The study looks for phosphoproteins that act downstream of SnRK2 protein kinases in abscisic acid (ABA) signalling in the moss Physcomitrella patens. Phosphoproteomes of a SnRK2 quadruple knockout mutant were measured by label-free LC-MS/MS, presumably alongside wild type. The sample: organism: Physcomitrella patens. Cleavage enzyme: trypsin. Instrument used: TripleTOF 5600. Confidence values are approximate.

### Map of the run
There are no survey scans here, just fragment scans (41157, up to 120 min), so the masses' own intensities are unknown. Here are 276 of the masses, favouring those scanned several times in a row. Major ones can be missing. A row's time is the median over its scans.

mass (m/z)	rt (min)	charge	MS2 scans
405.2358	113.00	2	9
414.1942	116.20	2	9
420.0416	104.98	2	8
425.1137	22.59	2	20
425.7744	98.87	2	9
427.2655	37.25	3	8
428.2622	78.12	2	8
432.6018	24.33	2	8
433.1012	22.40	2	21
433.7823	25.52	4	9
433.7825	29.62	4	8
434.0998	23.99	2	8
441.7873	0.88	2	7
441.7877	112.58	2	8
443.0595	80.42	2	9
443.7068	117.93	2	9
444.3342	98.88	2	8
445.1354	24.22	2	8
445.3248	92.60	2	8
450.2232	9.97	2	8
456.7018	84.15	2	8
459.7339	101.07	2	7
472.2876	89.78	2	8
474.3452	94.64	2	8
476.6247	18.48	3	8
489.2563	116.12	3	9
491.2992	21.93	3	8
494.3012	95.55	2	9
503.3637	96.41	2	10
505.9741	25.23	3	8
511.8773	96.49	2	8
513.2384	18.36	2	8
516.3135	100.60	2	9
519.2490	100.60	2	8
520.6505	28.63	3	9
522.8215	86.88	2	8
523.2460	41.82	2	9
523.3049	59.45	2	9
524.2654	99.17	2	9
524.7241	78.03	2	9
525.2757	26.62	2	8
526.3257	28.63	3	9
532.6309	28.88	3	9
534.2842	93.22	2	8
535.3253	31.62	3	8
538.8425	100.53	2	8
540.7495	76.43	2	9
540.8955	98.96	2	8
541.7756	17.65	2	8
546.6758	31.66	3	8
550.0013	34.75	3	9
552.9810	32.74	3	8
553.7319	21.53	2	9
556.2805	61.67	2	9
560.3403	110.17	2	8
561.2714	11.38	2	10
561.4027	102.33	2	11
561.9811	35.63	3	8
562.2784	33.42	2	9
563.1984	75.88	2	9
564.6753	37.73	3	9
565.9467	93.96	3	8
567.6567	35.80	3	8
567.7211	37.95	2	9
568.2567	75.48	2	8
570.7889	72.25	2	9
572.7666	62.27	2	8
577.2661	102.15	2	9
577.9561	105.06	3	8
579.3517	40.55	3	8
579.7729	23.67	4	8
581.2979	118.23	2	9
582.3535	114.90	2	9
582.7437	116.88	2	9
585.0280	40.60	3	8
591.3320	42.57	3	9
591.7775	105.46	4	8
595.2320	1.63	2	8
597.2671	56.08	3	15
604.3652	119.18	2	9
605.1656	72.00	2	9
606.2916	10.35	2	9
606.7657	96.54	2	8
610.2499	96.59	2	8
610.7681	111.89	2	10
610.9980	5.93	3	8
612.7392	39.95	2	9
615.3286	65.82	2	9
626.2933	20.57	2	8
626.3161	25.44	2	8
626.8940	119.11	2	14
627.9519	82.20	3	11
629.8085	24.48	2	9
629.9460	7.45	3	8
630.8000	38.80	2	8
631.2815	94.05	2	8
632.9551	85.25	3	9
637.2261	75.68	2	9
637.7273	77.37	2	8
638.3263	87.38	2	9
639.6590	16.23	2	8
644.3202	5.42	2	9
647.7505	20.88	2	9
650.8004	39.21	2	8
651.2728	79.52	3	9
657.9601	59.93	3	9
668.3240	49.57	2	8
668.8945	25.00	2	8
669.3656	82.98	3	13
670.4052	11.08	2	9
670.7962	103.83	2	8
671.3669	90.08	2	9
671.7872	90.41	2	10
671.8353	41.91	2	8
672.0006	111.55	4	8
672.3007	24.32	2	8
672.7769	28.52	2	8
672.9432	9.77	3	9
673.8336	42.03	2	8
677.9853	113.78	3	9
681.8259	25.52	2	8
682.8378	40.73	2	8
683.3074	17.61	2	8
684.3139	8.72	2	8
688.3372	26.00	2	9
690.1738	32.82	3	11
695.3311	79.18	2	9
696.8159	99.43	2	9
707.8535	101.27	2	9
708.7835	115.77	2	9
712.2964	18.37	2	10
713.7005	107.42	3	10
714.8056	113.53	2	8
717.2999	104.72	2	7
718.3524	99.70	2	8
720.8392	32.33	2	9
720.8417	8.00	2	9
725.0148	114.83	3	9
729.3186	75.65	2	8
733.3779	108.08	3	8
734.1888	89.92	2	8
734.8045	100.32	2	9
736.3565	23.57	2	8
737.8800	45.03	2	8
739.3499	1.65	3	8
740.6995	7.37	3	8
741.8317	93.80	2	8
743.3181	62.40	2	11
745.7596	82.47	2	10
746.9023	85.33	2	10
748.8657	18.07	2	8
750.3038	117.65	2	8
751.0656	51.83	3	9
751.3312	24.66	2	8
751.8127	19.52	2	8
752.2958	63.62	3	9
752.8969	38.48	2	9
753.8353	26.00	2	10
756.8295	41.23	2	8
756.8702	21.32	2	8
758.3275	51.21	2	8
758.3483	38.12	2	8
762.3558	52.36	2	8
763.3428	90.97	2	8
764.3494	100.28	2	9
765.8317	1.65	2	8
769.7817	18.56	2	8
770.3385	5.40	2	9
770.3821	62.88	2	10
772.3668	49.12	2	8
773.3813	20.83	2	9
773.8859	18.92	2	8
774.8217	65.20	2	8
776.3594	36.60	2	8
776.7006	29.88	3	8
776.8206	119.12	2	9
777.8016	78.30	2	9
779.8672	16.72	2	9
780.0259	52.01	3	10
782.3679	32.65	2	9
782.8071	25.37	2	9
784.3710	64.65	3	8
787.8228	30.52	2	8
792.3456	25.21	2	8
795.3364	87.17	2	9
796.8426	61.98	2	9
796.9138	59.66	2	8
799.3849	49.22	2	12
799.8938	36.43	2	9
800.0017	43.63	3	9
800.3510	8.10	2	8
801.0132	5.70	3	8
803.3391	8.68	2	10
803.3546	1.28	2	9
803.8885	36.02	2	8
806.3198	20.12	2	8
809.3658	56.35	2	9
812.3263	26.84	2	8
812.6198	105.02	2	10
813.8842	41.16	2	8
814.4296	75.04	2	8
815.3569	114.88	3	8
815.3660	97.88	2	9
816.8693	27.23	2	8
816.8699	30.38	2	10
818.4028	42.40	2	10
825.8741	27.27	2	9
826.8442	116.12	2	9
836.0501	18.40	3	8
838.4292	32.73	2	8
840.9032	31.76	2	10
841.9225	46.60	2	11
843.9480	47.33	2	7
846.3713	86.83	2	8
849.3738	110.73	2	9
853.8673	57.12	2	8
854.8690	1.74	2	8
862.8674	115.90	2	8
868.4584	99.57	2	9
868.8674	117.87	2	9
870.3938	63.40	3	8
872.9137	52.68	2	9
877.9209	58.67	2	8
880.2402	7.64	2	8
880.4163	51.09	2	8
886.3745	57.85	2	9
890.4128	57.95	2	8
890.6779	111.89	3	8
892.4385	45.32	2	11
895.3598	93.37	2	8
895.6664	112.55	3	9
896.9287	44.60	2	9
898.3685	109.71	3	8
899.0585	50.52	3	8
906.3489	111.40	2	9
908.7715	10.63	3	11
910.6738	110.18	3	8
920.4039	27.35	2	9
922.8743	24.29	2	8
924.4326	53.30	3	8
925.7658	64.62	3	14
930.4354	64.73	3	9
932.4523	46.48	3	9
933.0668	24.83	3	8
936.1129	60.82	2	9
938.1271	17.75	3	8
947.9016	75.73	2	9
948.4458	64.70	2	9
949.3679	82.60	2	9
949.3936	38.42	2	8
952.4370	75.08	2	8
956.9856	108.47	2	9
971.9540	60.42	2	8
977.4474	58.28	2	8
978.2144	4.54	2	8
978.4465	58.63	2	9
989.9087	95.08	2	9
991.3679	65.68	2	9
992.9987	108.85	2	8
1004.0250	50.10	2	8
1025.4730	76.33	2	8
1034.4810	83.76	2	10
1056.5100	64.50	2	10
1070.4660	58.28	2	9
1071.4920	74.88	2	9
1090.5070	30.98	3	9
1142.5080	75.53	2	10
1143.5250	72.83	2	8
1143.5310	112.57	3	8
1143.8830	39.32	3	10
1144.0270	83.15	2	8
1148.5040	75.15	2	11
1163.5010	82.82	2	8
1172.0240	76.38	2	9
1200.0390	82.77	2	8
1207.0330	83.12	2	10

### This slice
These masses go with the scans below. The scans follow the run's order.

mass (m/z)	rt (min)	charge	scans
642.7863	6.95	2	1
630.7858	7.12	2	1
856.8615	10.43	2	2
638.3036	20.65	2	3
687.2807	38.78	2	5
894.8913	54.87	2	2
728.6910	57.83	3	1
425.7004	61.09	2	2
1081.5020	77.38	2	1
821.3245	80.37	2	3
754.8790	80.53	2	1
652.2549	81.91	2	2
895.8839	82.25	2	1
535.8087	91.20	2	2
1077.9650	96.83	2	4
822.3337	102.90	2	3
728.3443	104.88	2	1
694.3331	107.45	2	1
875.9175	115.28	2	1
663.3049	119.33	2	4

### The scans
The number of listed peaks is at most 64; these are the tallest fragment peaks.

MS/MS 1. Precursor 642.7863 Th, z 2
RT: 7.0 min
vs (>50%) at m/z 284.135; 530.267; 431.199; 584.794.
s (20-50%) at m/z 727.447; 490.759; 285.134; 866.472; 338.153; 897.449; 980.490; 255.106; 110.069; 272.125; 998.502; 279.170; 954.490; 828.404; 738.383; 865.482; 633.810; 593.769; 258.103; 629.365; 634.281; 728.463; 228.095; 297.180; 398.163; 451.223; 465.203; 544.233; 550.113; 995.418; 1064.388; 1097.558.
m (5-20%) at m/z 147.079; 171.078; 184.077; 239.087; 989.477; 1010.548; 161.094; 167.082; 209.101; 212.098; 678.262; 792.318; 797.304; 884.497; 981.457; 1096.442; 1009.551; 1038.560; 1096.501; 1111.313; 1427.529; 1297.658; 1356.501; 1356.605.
Annotated peaks: 110.07 = imm(H), 147.08 = y1, 161.09 = a2, 171.08 = b2-H2O, 272.13 = b3-H2O, 284.14 = y2, 431.20 = y3, 530.27 = y4, 544.23 = b6-H3PO4, 634.28 = parent-NH3^2+, 897.45 = y8-H3PO4, 995.42 = y8, 998.50 = y9-H3PO4, 1096.50 = y9
Sequence: STTS[+79.9663]GQLVFHQ (0.90)

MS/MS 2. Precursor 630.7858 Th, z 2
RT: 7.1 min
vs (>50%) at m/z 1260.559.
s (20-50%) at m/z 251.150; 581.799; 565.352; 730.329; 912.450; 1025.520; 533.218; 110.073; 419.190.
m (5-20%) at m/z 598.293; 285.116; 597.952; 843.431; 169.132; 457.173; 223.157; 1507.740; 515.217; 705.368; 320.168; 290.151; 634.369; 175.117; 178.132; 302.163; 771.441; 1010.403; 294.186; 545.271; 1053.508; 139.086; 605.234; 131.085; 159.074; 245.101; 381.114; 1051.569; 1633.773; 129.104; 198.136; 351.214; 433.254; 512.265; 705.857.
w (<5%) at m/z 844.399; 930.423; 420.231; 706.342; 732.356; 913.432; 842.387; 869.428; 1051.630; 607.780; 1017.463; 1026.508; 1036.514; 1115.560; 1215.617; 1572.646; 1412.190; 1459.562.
Annotated peaks: 110.07 = imm(H), 175.12 = y1, 223.16 = a2, 251.15 = b2, 290.15 = y2, 320.17 = b3-H3PO4, 419.19 = y3, 433.25 = b4-H3PO4, 581.80 = parent-H3PO4^2+, 730.33 = y6, 842.39 = b7, 843.43 = y7, 912.45 = y8-H3PO4, 1010.40 = y8, 1025.52 = y9-H3PO4, 1260.56 = parent
Sequence: HLS[+79.9663]LPVDEDR (0.99)

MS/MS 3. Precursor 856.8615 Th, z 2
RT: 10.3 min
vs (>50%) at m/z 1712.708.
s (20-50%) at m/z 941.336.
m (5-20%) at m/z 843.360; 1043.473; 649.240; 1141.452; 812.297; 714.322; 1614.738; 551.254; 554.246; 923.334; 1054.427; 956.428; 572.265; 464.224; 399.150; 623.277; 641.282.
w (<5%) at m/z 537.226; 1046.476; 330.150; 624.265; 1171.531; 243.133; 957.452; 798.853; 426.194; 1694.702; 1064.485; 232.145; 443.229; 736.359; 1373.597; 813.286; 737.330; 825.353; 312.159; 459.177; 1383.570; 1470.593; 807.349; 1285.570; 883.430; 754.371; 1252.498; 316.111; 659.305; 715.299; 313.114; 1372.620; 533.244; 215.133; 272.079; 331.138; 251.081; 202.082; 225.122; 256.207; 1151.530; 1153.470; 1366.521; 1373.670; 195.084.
Annotated peaks: 202.08 = SN internal, 225.12 = b2-H2O, 232.15 = y2, 243.13 = b2, 312.16 = b3-H2O, 426.19 = b4-H2O, 443.23 = LSNQ internal, 464.22 = y4-H3PO4, 551.25 = y5-H3PO4, 554.25 = b5-H2O, 572.27 = b5, 641.28 = b6-H2O, 649.24 = y5, 659.31 = b6, 714.32 = y6-H3PO4, 754.37 = b7-H2O, 812.30 = y6, 843.36 = y7-H3PO4, 883.43 = b8-H2O, 923.33 = y7-H2O, 941.34 = y7, 956.43 = y8-H3PO4, 1043.47 = y9-H3PO4, 1046.48 = b9-H2O, 1054.43 = y8, 1064.49 = b9, 1141.45 = y9, 1151.53 = b10, 1171.53 = y10-H3PO4, 1252.50 = y10-NH3, 1285.57 = y11-H3PO4, 1366.52 = y11-NH3, 1372.62 = y12-H3PO4, 1383.57 = y11, 1470.59 = y12
Sequence: ELSNQSIEYSYS[+79.9663]GR (0.98)

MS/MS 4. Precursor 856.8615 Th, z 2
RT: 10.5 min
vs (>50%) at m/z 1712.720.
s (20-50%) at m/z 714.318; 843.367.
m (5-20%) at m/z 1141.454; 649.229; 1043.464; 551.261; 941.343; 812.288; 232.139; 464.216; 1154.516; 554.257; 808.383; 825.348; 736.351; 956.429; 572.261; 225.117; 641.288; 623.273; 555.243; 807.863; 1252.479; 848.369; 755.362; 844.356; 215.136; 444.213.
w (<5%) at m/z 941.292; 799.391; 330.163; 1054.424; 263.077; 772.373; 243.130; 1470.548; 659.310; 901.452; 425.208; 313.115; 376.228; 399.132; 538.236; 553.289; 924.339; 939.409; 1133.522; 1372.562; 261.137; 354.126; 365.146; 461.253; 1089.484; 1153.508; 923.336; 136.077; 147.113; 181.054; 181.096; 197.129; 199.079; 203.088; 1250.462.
Same precursor as scan 3 and at about the same time. Shared peaks include that scan's b5, b6, y2, y5, y6, y7, y8 and y9.
Annotated peaks: 136.08 = imm(Y), 215.14 = a2, 225.12 = b2-H2O, 232.14 = y2, 243.13 = b2, 330.16 = b3, 399.13 = y3, 444.21 = b4, 464.22 = y4-H3PO4, 551.26 = y5-H3PO4, 554.26 = b5-H2O, 555.24 = b5-NH3, 572.26 = b5, 641.29 = b6-H2O, 649.23 = y5, 659.31 = b6, 714.32 = y6-H3PO4, 755.36 = b7-NH3, 772.37 = b7, 807.86 = parent-H3PO4^2+, 812.29 = y6, 843.37 = y7-H3PO4, 923.34 = y7-H2O, 941.34 = y7, 956.43 = y8-H3PO4, 1043.46 = y9-H3PO4, 1054.42 = y8, 1133.52 = b10-H2O, 1141.45 = y9, 1252.48 = y10-NH3, 1470.55 = y12
Sequence: ELSNQSIEYSYS[+79.9663]GR (0.98)

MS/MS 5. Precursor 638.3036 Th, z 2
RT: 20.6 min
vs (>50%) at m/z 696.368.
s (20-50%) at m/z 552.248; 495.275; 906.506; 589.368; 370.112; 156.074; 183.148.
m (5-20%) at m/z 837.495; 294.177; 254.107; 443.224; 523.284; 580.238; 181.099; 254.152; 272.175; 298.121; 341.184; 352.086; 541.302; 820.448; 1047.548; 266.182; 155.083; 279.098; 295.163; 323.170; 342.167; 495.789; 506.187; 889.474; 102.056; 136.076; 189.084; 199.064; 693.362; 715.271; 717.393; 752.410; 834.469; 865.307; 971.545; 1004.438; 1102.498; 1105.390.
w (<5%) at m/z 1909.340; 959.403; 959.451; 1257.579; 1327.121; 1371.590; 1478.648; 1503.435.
Annotated peaks: 156.07 = y1, 189.08 = b2, 341.18 = PGVS internal, 352.09 = b3-H2O, 443.22 = y4, 495.28 = y10-H3PO4^2+, 580.24 = b5, 696.37 = y7, 906.51 = y9, 1102.50 = b11-H2O
Sequence: STT[+79.9663]PIPGVSSLH (0.65)

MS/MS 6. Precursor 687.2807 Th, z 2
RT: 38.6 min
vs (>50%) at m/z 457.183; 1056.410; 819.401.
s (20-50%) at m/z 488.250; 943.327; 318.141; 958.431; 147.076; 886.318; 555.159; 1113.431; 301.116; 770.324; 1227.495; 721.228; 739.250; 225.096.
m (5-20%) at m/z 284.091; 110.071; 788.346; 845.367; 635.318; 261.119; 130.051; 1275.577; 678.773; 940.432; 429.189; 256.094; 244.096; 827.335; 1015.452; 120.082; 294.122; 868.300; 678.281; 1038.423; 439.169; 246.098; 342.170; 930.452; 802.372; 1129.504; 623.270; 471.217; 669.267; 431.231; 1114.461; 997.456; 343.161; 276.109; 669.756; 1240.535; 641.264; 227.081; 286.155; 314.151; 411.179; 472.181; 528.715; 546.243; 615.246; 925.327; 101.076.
Annotated peaks: 110.07 = imm(H), 120.08 = imm(F), 130.05 = y1-NH3, 147.08 = y1, 225.10 = b2, 244.10 = y2-NH3, 261.12 = y2, 294.12 = b3-H3PO4, 301.12 = y3-NH3, 318.14 = y3, 431.23 = y4, 457.18 = b4-H3PO4, 471.22 = y5-NH3, 488.25 = y5, 528.72 = b9^2+, 555.16 = b4, 635.32 = y6, 641.26 = b6-H3PO4, 678.28 = parent-H2O^2+, 678.77 = parent-NH3^2+, 721.23 = b6-H2O, 739.25 = b6, 788.35 = b7-H3PO4, 802.37 = y8-NH3, 819.40 = y8, 845.37 = b8-H3PO4, 868.30 = b7-H2O, 886.32 = b7, 925.33 = b8-H2O, 943.33 = b8, 958.43 = b9-H3PO4, 1015.45 = b10-H3PO4, 1038.42 = b9-H2O, 1056.41 = b9, 1113.43 = b10, 1129.50 = b11-H3PO4, 1227.50 = b11
Sequence: HSS[+79.9663]YPSFGLGNQ (0.85) or HS[+79.9663]SYPSFGLGNQ (0.10)
The doubt is over which residue is modified.

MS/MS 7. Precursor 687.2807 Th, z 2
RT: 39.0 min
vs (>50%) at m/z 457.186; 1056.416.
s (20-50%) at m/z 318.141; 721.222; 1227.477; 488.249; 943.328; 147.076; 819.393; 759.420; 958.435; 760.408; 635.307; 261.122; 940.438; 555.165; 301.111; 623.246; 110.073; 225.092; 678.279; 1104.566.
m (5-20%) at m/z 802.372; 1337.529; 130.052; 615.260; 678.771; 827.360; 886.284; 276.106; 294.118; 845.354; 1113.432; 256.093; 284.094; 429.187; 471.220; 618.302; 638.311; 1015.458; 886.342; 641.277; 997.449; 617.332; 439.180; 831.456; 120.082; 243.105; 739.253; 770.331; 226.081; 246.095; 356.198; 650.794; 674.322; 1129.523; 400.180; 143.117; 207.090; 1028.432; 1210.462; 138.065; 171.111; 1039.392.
The same precursor as scan 6 and at about the same time. Recurring here: that scan's b10, b11, y1, y2, y3, y5, y6 and y8.
Annotated peaks: 110.07 = imm(H), 120.08 = imm(F), 130.05 = y1-NH3, 143.12 = GL-CO internal, 147.08 = y1, 171.11 = GL internal, 207.09 = b2-H2O, 261.12 = y2, 294.12 = b3-H3PO4, 301.11 = y3-NH3, 318.14 = y3, 457.19 = b4-H3PO4, 471.22 = y5-NH3, 488.25 = y5, 555.17 = b4, 635.31 = y6, 641.28 = b6-H3PO4, 678.28 = parent-H2O^2+, 678.77 = parent-NH3^2+, 721.22 = b6-H2O, 739.25 = b6, 802.37 = y8-NH3, 819.39 = y8, 845.35 = b8-H3PO4, 943.33 = b8, 958.44 = b9-H3PO4, 1015.46 = b10-H3PO4, 1056.42 = b9, 1113.43 = b10, 1129.52 = b11-H3PO4, 1210.46 = b11-NH3, 1227.48 = b11
Sequence: HSS[+79.9663]YPSFGLGNQ (0.65) or HS[+79.9663]SYPSFGLGNQ (0.35)
The doubt is over which residue is modified.

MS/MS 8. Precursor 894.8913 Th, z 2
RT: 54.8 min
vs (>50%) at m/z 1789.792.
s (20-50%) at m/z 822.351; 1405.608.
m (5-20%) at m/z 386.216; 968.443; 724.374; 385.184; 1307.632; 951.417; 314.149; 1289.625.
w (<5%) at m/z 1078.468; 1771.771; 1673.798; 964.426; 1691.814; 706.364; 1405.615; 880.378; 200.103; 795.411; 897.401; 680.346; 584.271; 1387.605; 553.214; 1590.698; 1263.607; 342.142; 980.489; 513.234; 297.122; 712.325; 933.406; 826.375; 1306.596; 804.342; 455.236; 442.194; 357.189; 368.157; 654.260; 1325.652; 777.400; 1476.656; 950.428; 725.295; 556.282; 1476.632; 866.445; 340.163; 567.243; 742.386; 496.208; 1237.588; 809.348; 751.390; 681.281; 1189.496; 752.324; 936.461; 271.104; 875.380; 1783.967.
Annotated peaks: no assignments
Sequence: unknown

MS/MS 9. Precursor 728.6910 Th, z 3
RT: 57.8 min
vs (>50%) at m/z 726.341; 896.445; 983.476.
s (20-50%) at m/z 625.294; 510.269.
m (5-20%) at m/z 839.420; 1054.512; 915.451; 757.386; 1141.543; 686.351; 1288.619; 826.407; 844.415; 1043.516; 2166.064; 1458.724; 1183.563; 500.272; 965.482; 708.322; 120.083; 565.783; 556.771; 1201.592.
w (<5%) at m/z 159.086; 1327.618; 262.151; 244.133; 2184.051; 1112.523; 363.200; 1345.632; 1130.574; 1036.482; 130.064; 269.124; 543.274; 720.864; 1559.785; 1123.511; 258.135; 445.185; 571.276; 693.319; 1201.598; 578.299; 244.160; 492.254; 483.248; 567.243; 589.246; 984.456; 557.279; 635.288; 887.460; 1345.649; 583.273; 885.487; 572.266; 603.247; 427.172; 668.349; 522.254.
Annotated peaks: 120.08 = imm(F), 262.15 = y2, 363.20 = y3, 483.25 = b4-NH3, 492.25 = y4-H2O, 500.27 = b4, 510.27 = y4, 522.25 = b9^2+, 556.77 = b10-H2O^2+, 565.78 = b10^2+, 571.28 = y11^2+, 625.29 = y5, 668.35 = b5-H2O, 686.35 = b5, 708.32 = y6-H2O, 720.86 = b14-H2O^2+, 726.34 = y6, 757.39 = b6, 826.41 = b7-H2O, 839.42 = y7, 844.42 = b7, 887.46 = a8, 896.45 = y8, 915.45 = b8, 965.48 = y9-H2O, 983.48 = y9, 1043.52 = b9, 1054.51 = y10, 1112.52 = b10-H2O, 1141.54 = y11, 1183.56 = b11-H2O, 1201.59 = b11, 1288.62 = b12, 1327.62 = b13-H2O, 1345.63 = b13, 1458.72 = b14, 1559.79 = b15, 2184.05 = parent
Sequence: KLEEWASAQSASGITDFTSR (0.99)

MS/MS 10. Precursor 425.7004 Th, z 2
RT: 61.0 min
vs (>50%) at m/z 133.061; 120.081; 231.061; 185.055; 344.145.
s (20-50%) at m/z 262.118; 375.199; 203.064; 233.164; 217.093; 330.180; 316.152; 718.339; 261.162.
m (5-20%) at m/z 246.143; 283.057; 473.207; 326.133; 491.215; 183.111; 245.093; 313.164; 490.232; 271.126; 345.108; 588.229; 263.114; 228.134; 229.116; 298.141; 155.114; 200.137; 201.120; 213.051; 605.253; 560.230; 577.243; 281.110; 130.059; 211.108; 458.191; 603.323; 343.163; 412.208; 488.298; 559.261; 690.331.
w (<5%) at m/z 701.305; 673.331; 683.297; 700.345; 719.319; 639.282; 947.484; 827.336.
Annotated peaks: 120.08 = imm(F), 133.06 = y1, 203.06 = a2, 213.05 = b2-H2O, 228.13 = y2-H2O, 229.12 = y2-NH3, 231.06 = b2, 233.16 = LF-CO internal, 246.14 = y2, 261.16 = LF internal, 262.12 = FN internal, 316.15 = a3, 326.13 = b3-H2O, 343.16 = y3-NH3, 344.15 = b3, 375.20 = LFN internal, 473.21 = b4-H2O, 490.23 = y4-NH3, 491.22 = b4, 588.23 = b5-NH3, 603.32 = y5-NH3, 605.25 = b5, 701.31 = b6-NH3, 718.34 = b6
Sequence: DDLFNIN (0.98)

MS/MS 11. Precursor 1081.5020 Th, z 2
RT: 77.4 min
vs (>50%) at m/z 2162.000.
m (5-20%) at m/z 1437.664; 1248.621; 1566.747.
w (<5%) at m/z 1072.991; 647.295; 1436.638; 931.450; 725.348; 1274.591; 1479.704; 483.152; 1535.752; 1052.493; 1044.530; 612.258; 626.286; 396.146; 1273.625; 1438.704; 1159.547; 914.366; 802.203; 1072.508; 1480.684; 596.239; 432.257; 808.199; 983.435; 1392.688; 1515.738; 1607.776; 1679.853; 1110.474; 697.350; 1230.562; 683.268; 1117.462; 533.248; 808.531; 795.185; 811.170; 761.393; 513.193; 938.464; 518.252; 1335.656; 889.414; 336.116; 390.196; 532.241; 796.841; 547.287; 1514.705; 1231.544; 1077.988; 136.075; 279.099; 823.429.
Annotated peaks: 136.08 = imm(Y), 390.20 = y3, 518.25 = y4, 626.29 = b5, 647.30 = y5, 697.35 = a6, 725.35 = b6, 931.45 = y8, 1044.53 = y9, 1072.51 = parent-H2O^2+, 1072.99 = parent-NH3^2+, 1159.55 = y10, 1231.54 = b10, 1274.59 = y11, 1437.66 = y12, 1607.78 = y14, 2162.00 = parent
Sequence: IYDYAVYN[+0.9840]DLGNIEQNEK (0.90) or IYDYAVYNDLGNIEQNEK picked at isotope +1 (0.10)
Either deamidation, or the instrument picked a heavier isotope.

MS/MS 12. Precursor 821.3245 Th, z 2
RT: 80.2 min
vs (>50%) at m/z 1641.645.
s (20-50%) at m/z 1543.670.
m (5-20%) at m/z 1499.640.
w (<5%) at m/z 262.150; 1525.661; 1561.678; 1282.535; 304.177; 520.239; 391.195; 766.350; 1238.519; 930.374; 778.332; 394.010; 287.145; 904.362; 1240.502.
Annotated peaks: 262.15 = y2, 304.18 = b2, 391.20 = y3, 520.24 = y4, 766.35 = b6-H3PO4, 778.33 = y6, 1240.50 = y10-H3PO4, 1282.54 = b10-H3PO4, 1641.65 = parent
Sequence: FREYTS[+79.9663]EEEESR (0.65) or FREYT[+79.9663]SEEEESR (0.25)
The doubt is over which residue is modified.

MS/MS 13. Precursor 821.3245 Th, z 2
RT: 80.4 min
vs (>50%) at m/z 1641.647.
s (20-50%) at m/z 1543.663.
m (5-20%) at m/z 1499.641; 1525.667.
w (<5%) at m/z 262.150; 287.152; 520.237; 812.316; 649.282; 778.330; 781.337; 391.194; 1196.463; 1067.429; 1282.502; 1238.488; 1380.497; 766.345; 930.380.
Annotated peaks: 262.15 = y2, 287.15 = b2-NH3, 391.19 = y3, 520.24 = y4, 649.28 = y5, 766.35 = b6-H3PO4, 778.33 = y6, 812.32 = parent-H2O^2+, 1282.50 = b10-H3PO4, 1380.50 = b10, 1641.65 = parent
Sequence: FREYTS[+79.9663]EEEESR (0.60) or FREYT[+79.9663]SEEEESR (0.20) or FREY[+79.9663]TSEEEESR (0.05)
The doubt is over which residue is modified.

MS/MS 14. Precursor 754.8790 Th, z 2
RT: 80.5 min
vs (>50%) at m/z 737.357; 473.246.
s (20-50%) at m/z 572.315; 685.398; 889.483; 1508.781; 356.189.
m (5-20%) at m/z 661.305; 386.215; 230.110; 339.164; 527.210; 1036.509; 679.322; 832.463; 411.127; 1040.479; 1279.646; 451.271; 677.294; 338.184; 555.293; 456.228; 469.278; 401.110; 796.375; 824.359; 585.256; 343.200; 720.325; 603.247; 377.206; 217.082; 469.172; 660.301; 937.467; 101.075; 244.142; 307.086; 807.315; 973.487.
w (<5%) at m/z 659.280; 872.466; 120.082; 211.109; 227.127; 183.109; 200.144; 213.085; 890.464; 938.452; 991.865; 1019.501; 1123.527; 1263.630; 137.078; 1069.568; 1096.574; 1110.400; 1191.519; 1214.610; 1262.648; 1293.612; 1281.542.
Annotated peaks: 120.08 = imm(F), 211.11 = b2-NH3, 213.09 = y2-NH3, 230.11 = y2, 244.14 = SR internal, 338.18 = b3-H2O, 339.16 = b3-NH3, 343.20 = y6^2+, 356.19 = b3, 386.22 = y3, 451.27 = b4-H2O, 456.23 = y4-NH3, 469.17 = IC[+47.9847]GF internal, 469.28 = b4, 473.25 = y4, 555.29 = y5-NH3, 572.32 = y5, 603.25 = b5-NH3, 659.28 = b6-H2O, 677.29 = b6, 685.40 = y6, 824.36 = b7, 832.46 = y7, 872.47 = y8-NH3, 889.48 = y8, 1019.50 = b9-NH3, 1036.51 = b9, 1040.48 = y9, 1123.53 = b10, 1263.63 = y11-H2O, 1279.65 = b11
Sequence: QVQIC[+47.9847]GFLVSRPN (0.90)

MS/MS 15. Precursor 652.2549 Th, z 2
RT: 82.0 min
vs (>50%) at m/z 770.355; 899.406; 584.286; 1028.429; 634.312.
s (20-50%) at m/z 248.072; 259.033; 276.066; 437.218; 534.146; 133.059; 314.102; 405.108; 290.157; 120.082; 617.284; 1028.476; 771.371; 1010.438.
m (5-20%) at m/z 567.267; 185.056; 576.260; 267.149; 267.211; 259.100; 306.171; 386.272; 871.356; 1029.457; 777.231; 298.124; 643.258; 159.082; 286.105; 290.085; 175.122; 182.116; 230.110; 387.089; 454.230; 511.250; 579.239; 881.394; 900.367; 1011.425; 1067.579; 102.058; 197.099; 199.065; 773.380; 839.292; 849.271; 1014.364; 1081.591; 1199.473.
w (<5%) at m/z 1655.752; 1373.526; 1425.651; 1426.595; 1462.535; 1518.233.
Annotated peaks: 120.08 = imm(F), 175.12 = y1, 248.07 = a2, 276.07 = b2, 405.11 = b3, 437.22 = y3, 534.15 = b4, 567.27 = y4-NH3, 584.29 = y4, 643.26 = parent-H2O^2+, 770.36 = y5, 849.27 = b6-H2O, 881.39 = y6-H2O, 899.41 = y6, 1010.44 = y7-H2O, 1011.43 = y7-NH3, 1014.36 = b7, 1028.43 = y7
Sequence: DC[+57.0215]EEWFFDR (0.99)

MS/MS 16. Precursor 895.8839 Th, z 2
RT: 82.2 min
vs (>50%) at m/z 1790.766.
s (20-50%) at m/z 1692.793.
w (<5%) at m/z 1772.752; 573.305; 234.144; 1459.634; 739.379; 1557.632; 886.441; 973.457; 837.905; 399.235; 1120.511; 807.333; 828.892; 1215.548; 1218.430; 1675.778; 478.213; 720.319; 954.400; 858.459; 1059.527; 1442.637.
Annotated peaks: 234.14 = y2, 399.24 = b3, 478.21 = y4, 573.31 = b5, 720.32 = y6, 739.38 = b7-H3PO4, 807.33 = y7, 886.44 = b8-H3PO4, 954.40 = y8, 973.46 = b9-H3PO4, 1120.51 = y10-H3PO4, 1459.63 = b13-H3PO4, 1557.63 = b13, 1790.77 = parent
Sequence: RLESSPS[+79.9663]FSNQEDSK (0.80) or RLESS[+79.9663]PSFSNQEDSK (0.10) or RLES[+79.9663]SPSFSNQEDSK (0.05)
The doubt is over which residue is modified.

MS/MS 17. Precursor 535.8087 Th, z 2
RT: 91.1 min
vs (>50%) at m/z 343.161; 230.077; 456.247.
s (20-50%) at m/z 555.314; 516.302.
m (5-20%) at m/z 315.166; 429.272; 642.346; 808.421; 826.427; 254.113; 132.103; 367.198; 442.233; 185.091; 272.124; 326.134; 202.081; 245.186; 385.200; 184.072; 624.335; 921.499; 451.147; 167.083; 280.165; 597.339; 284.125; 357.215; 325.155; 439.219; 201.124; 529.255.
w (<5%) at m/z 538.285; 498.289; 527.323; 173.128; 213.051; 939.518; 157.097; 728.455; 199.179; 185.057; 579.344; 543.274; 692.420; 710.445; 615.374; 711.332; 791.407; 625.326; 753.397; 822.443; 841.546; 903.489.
Annotated peaks: 132.10 = y1, 157.10 = SP-CO internal, 167.08 = SP-H2O internal, 173.13 = SI-CO internal, 185.09 = SP internal, 201.12 = SI internal, 202.08 = a2, 213.05 = b2-NH3, 230.08 = b2, 245.19 = y2, 254.11 = SPS-H2O internal, 272.12 = SPS internal, 315.17 = a3, 325.16 = b3-H2O, 326.13 = b3-NH3, 343.16 = b3, 429.27 = y4, 439.22 = b4-NH3, 456.25 = b4, 498.29 = y5-H2O, 516.30 = y5, 527.32 = a5, 538.29 = b5-NH3, 555.31 = b5, 615.37 = y6, 624.34 = b6-H2O, 625.33 = b6-NH3, 642.35 = b6, 710.45 = y7-H2O, 728.46 = y7, 808.42 = b8-H2O, 826.43 = b8, 841.55 = y8, 921.50 = b9-H2O, 939.52 = b9
Sequence: NDIIVSPSIL (0.99)

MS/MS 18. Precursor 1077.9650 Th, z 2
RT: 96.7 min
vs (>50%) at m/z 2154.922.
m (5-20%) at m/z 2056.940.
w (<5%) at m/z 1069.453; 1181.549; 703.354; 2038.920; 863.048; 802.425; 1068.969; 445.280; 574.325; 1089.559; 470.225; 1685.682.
Annotated peaks: 445.28 = y4, 470.23 = b5, 574.33 = y5, 703.35 = y6, 802.43 = y7, 1068.97 = parent-H2O^2+, 1069.45 = parent-NH3^2+, 1089.56 = y10, 1685.68 = y16, 2154.92 = parent
Sequence: APTAES[+79.9663]NGNGSSAEVEEQVAK (0.40) or APTAESNGNGS[+79.9663]SAEVEEQVAK (0.40) or APTAESNGNGSS[+79.9663]AEVEEQVAK (0.10)
The doubt is over which residue is modified.

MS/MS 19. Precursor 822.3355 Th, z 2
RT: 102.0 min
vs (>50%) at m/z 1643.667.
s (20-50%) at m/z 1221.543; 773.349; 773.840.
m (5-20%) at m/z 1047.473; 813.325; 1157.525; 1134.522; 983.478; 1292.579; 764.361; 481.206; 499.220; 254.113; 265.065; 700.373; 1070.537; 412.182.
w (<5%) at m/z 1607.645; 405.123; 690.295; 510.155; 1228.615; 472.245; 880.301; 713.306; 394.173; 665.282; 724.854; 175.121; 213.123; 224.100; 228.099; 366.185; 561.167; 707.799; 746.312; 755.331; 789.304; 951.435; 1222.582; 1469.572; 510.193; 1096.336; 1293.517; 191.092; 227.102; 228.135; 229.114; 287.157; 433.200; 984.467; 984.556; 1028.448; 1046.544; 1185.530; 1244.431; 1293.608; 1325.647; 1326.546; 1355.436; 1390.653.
Annotated peaks: 175.12 = y1, 254.11 = b3-H3PO4, 405.12 = b4-H2O, 412.18 = b5-H3PO4, 499.22 = b6-H3PO4, 510.16 = b5, 665.28 = y5, 764.36 = y6, 773.35 = parent-H3PO4^2+, 813.33 = parent-H2O^2+, 880.30 = b9, 983.48 = y9-CH4SO, 1047.47 = y9, 1134.52 = y10, 1221.54 = y11, 1292.58 = y12, 1469.57 = b14, 1643.67 = parent
Sequence: S[+79.9663]PSASSPADVEM[+15.9949]VDR (0.95)

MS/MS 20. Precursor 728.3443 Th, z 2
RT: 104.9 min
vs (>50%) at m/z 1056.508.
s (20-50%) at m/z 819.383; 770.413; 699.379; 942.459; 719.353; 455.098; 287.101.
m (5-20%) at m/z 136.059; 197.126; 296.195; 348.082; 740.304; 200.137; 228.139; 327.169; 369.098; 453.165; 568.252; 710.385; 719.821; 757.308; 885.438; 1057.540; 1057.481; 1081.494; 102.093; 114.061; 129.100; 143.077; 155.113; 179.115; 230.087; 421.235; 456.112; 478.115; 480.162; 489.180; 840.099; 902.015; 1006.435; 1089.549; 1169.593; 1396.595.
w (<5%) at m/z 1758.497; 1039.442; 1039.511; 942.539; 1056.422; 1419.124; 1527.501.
Annotated peaks: 287.10 = b3, 699.38 = y6, 719.35 = parent-H2O^2+, 719.82 = parent-NH3^2+, 757.31 = b8, 770.41 = y7, 885.44 = y8, 942.46 = y9, 1056.51 = y10, 1081.49 = b11, 1169.59 = y11
Sequence: GDNINGDAPNLEAR (0.99)

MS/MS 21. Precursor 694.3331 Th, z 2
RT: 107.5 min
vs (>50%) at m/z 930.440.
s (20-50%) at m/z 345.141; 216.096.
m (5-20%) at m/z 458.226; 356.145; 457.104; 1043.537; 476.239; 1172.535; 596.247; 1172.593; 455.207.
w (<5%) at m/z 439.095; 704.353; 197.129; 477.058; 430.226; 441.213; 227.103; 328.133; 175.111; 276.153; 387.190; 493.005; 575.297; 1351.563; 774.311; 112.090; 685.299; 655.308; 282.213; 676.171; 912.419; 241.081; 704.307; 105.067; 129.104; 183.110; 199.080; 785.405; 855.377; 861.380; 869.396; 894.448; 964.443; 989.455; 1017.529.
Annotated peaks: 129.10 = y1-H2O, 216.10 = b2, 227.10 = PE internal, 276.15 = y2, 345.14 = b3, 356.15 = PEE internal, 387.19 = y3-H2O, 458.23 = b4, 476.24 = y4, 575.30 = y5, 704.35 = y6, 912.42 = b8, 930.44 = y8, 1043.54 = y9
Sequence: SQEIPEEVAEEK (0.99)

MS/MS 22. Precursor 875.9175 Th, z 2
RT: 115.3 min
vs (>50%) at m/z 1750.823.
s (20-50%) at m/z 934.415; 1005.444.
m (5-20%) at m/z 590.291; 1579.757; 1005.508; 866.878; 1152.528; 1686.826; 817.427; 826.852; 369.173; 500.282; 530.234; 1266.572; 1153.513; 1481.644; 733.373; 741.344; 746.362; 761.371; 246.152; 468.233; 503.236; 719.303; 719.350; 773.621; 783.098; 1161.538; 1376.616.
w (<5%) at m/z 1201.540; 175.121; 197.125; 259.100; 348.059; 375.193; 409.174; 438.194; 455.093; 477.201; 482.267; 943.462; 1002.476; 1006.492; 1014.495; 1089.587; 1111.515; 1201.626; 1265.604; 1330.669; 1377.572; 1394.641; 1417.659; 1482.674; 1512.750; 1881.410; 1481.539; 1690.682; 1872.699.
Annotated peaks: 175.12 = y1, 246.15 = y2, 375.19 = y3, 468.23 = b5-H2O, 477.20 = SELM[+15.9949] internal, 503.24 = y10^2+, 590.29 = y5, 741.34 = y14^2+, 746.36 = b7, 817.43 = b8, 934.42 = y9, 943.46 = b10-H2O, 1005.44 = y10, 1014.50 = b11-H2O, 1161.54 = b12, 1265.60 = y12, 1376.62 = b14, 1377.57 = y13-NH3, 1394.64 = y13, 1481.64 = y14, 1750.82 = parent
Sequence: AVVSELM[+15.9949]AGSAESQEAR (0.99)

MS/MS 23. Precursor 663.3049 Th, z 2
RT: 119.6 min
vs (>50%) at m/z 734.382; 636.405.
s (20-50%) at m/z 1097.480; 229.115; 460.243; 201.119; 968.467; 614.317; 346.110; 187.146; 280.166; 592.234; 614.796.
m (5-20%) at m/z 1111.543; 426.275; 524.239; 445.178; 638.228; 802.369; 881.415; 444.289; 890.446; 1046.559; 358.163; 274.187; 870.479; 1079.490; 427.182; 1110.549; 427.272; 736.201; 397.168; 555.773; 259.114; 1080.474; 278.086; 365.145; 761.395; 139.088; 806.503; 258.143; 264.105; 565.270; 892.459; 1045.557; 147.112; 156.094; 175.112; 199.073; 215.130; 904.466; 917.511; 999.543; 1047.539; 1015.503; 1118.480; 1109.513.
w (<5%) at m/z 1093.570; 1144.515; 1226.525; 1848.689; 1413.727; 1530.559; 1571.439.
Annotated peaks: 147.11 = y1, 201.12 = a2, 229.12 = b2, 358.16 = b3, 426.28 = y4-H3PO4, 427.18 = b4-H2O, 524.24 = y4, 592.23 = b5, 614.32 = parent-H3PO4^2+, 636.41 = y6-H3PO4, 734.38 = y6, 802.37 = b7, 870.48 = y8-H3PO4, 881.42 = y7, 968.47 = y8, 1079.49 = y9-H2O, 1080.47 = y9-NH3, 1097.48 = y9, 1226.53 = y10
Sequence: VEESM[+15.9949]PLS[+79.9663]PLK (0.99)

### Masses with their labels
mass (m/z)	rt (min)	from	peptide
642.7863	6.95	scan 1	STTS[+79.9663]GQLVFHQ
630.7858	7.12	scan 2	HLS[+79.9663]LPVDEDR
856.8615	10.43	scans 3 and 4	ELSNQSIEYSYS[+79.9663]GR
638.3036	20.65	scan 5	STT[+79.9663]PIPGVSSLH (uncertain)
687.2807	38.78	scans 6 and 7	HSS[+79.9663]YPSFGLGNQ (site uncertain)
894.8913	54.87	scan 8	unknown
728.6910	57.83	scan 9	KLEEWASAQSASGITDFTSR
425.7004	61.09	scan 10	DDLFNIN
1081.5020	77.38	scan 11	IYDYAVYN[+0.9840]DLGNIEQNEK
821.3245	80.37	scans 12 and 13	FREYTS[+79.9663]EEEESR (site uncertain)
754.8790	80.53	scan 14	QVQIC[+47.9847]GFLVSRPN
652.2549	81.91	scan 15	DC[+57.0215]EEWFFDR
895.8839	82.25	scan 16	RLESSPS[+79.9663]FSNQEDSK (site uncertain)
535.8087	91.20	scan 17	NDIIVSPSIL
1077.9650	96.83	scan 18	APTAES[+79.9663]NGNGSSAEVEEQVAK (site uncertain)
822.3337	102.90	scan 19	S[+79.9663]PSASSPADVEM[+15.9949]VDR
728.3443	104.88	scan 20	GDNINGDAPNLEAR
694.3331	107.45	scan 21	SQEIPEEVAEEK
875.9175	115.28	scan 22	AVVSELM[+15.9949]AGSAESQEAR
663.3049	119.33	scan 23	VEESM[+15.9949]PLS[+79.9663]PLK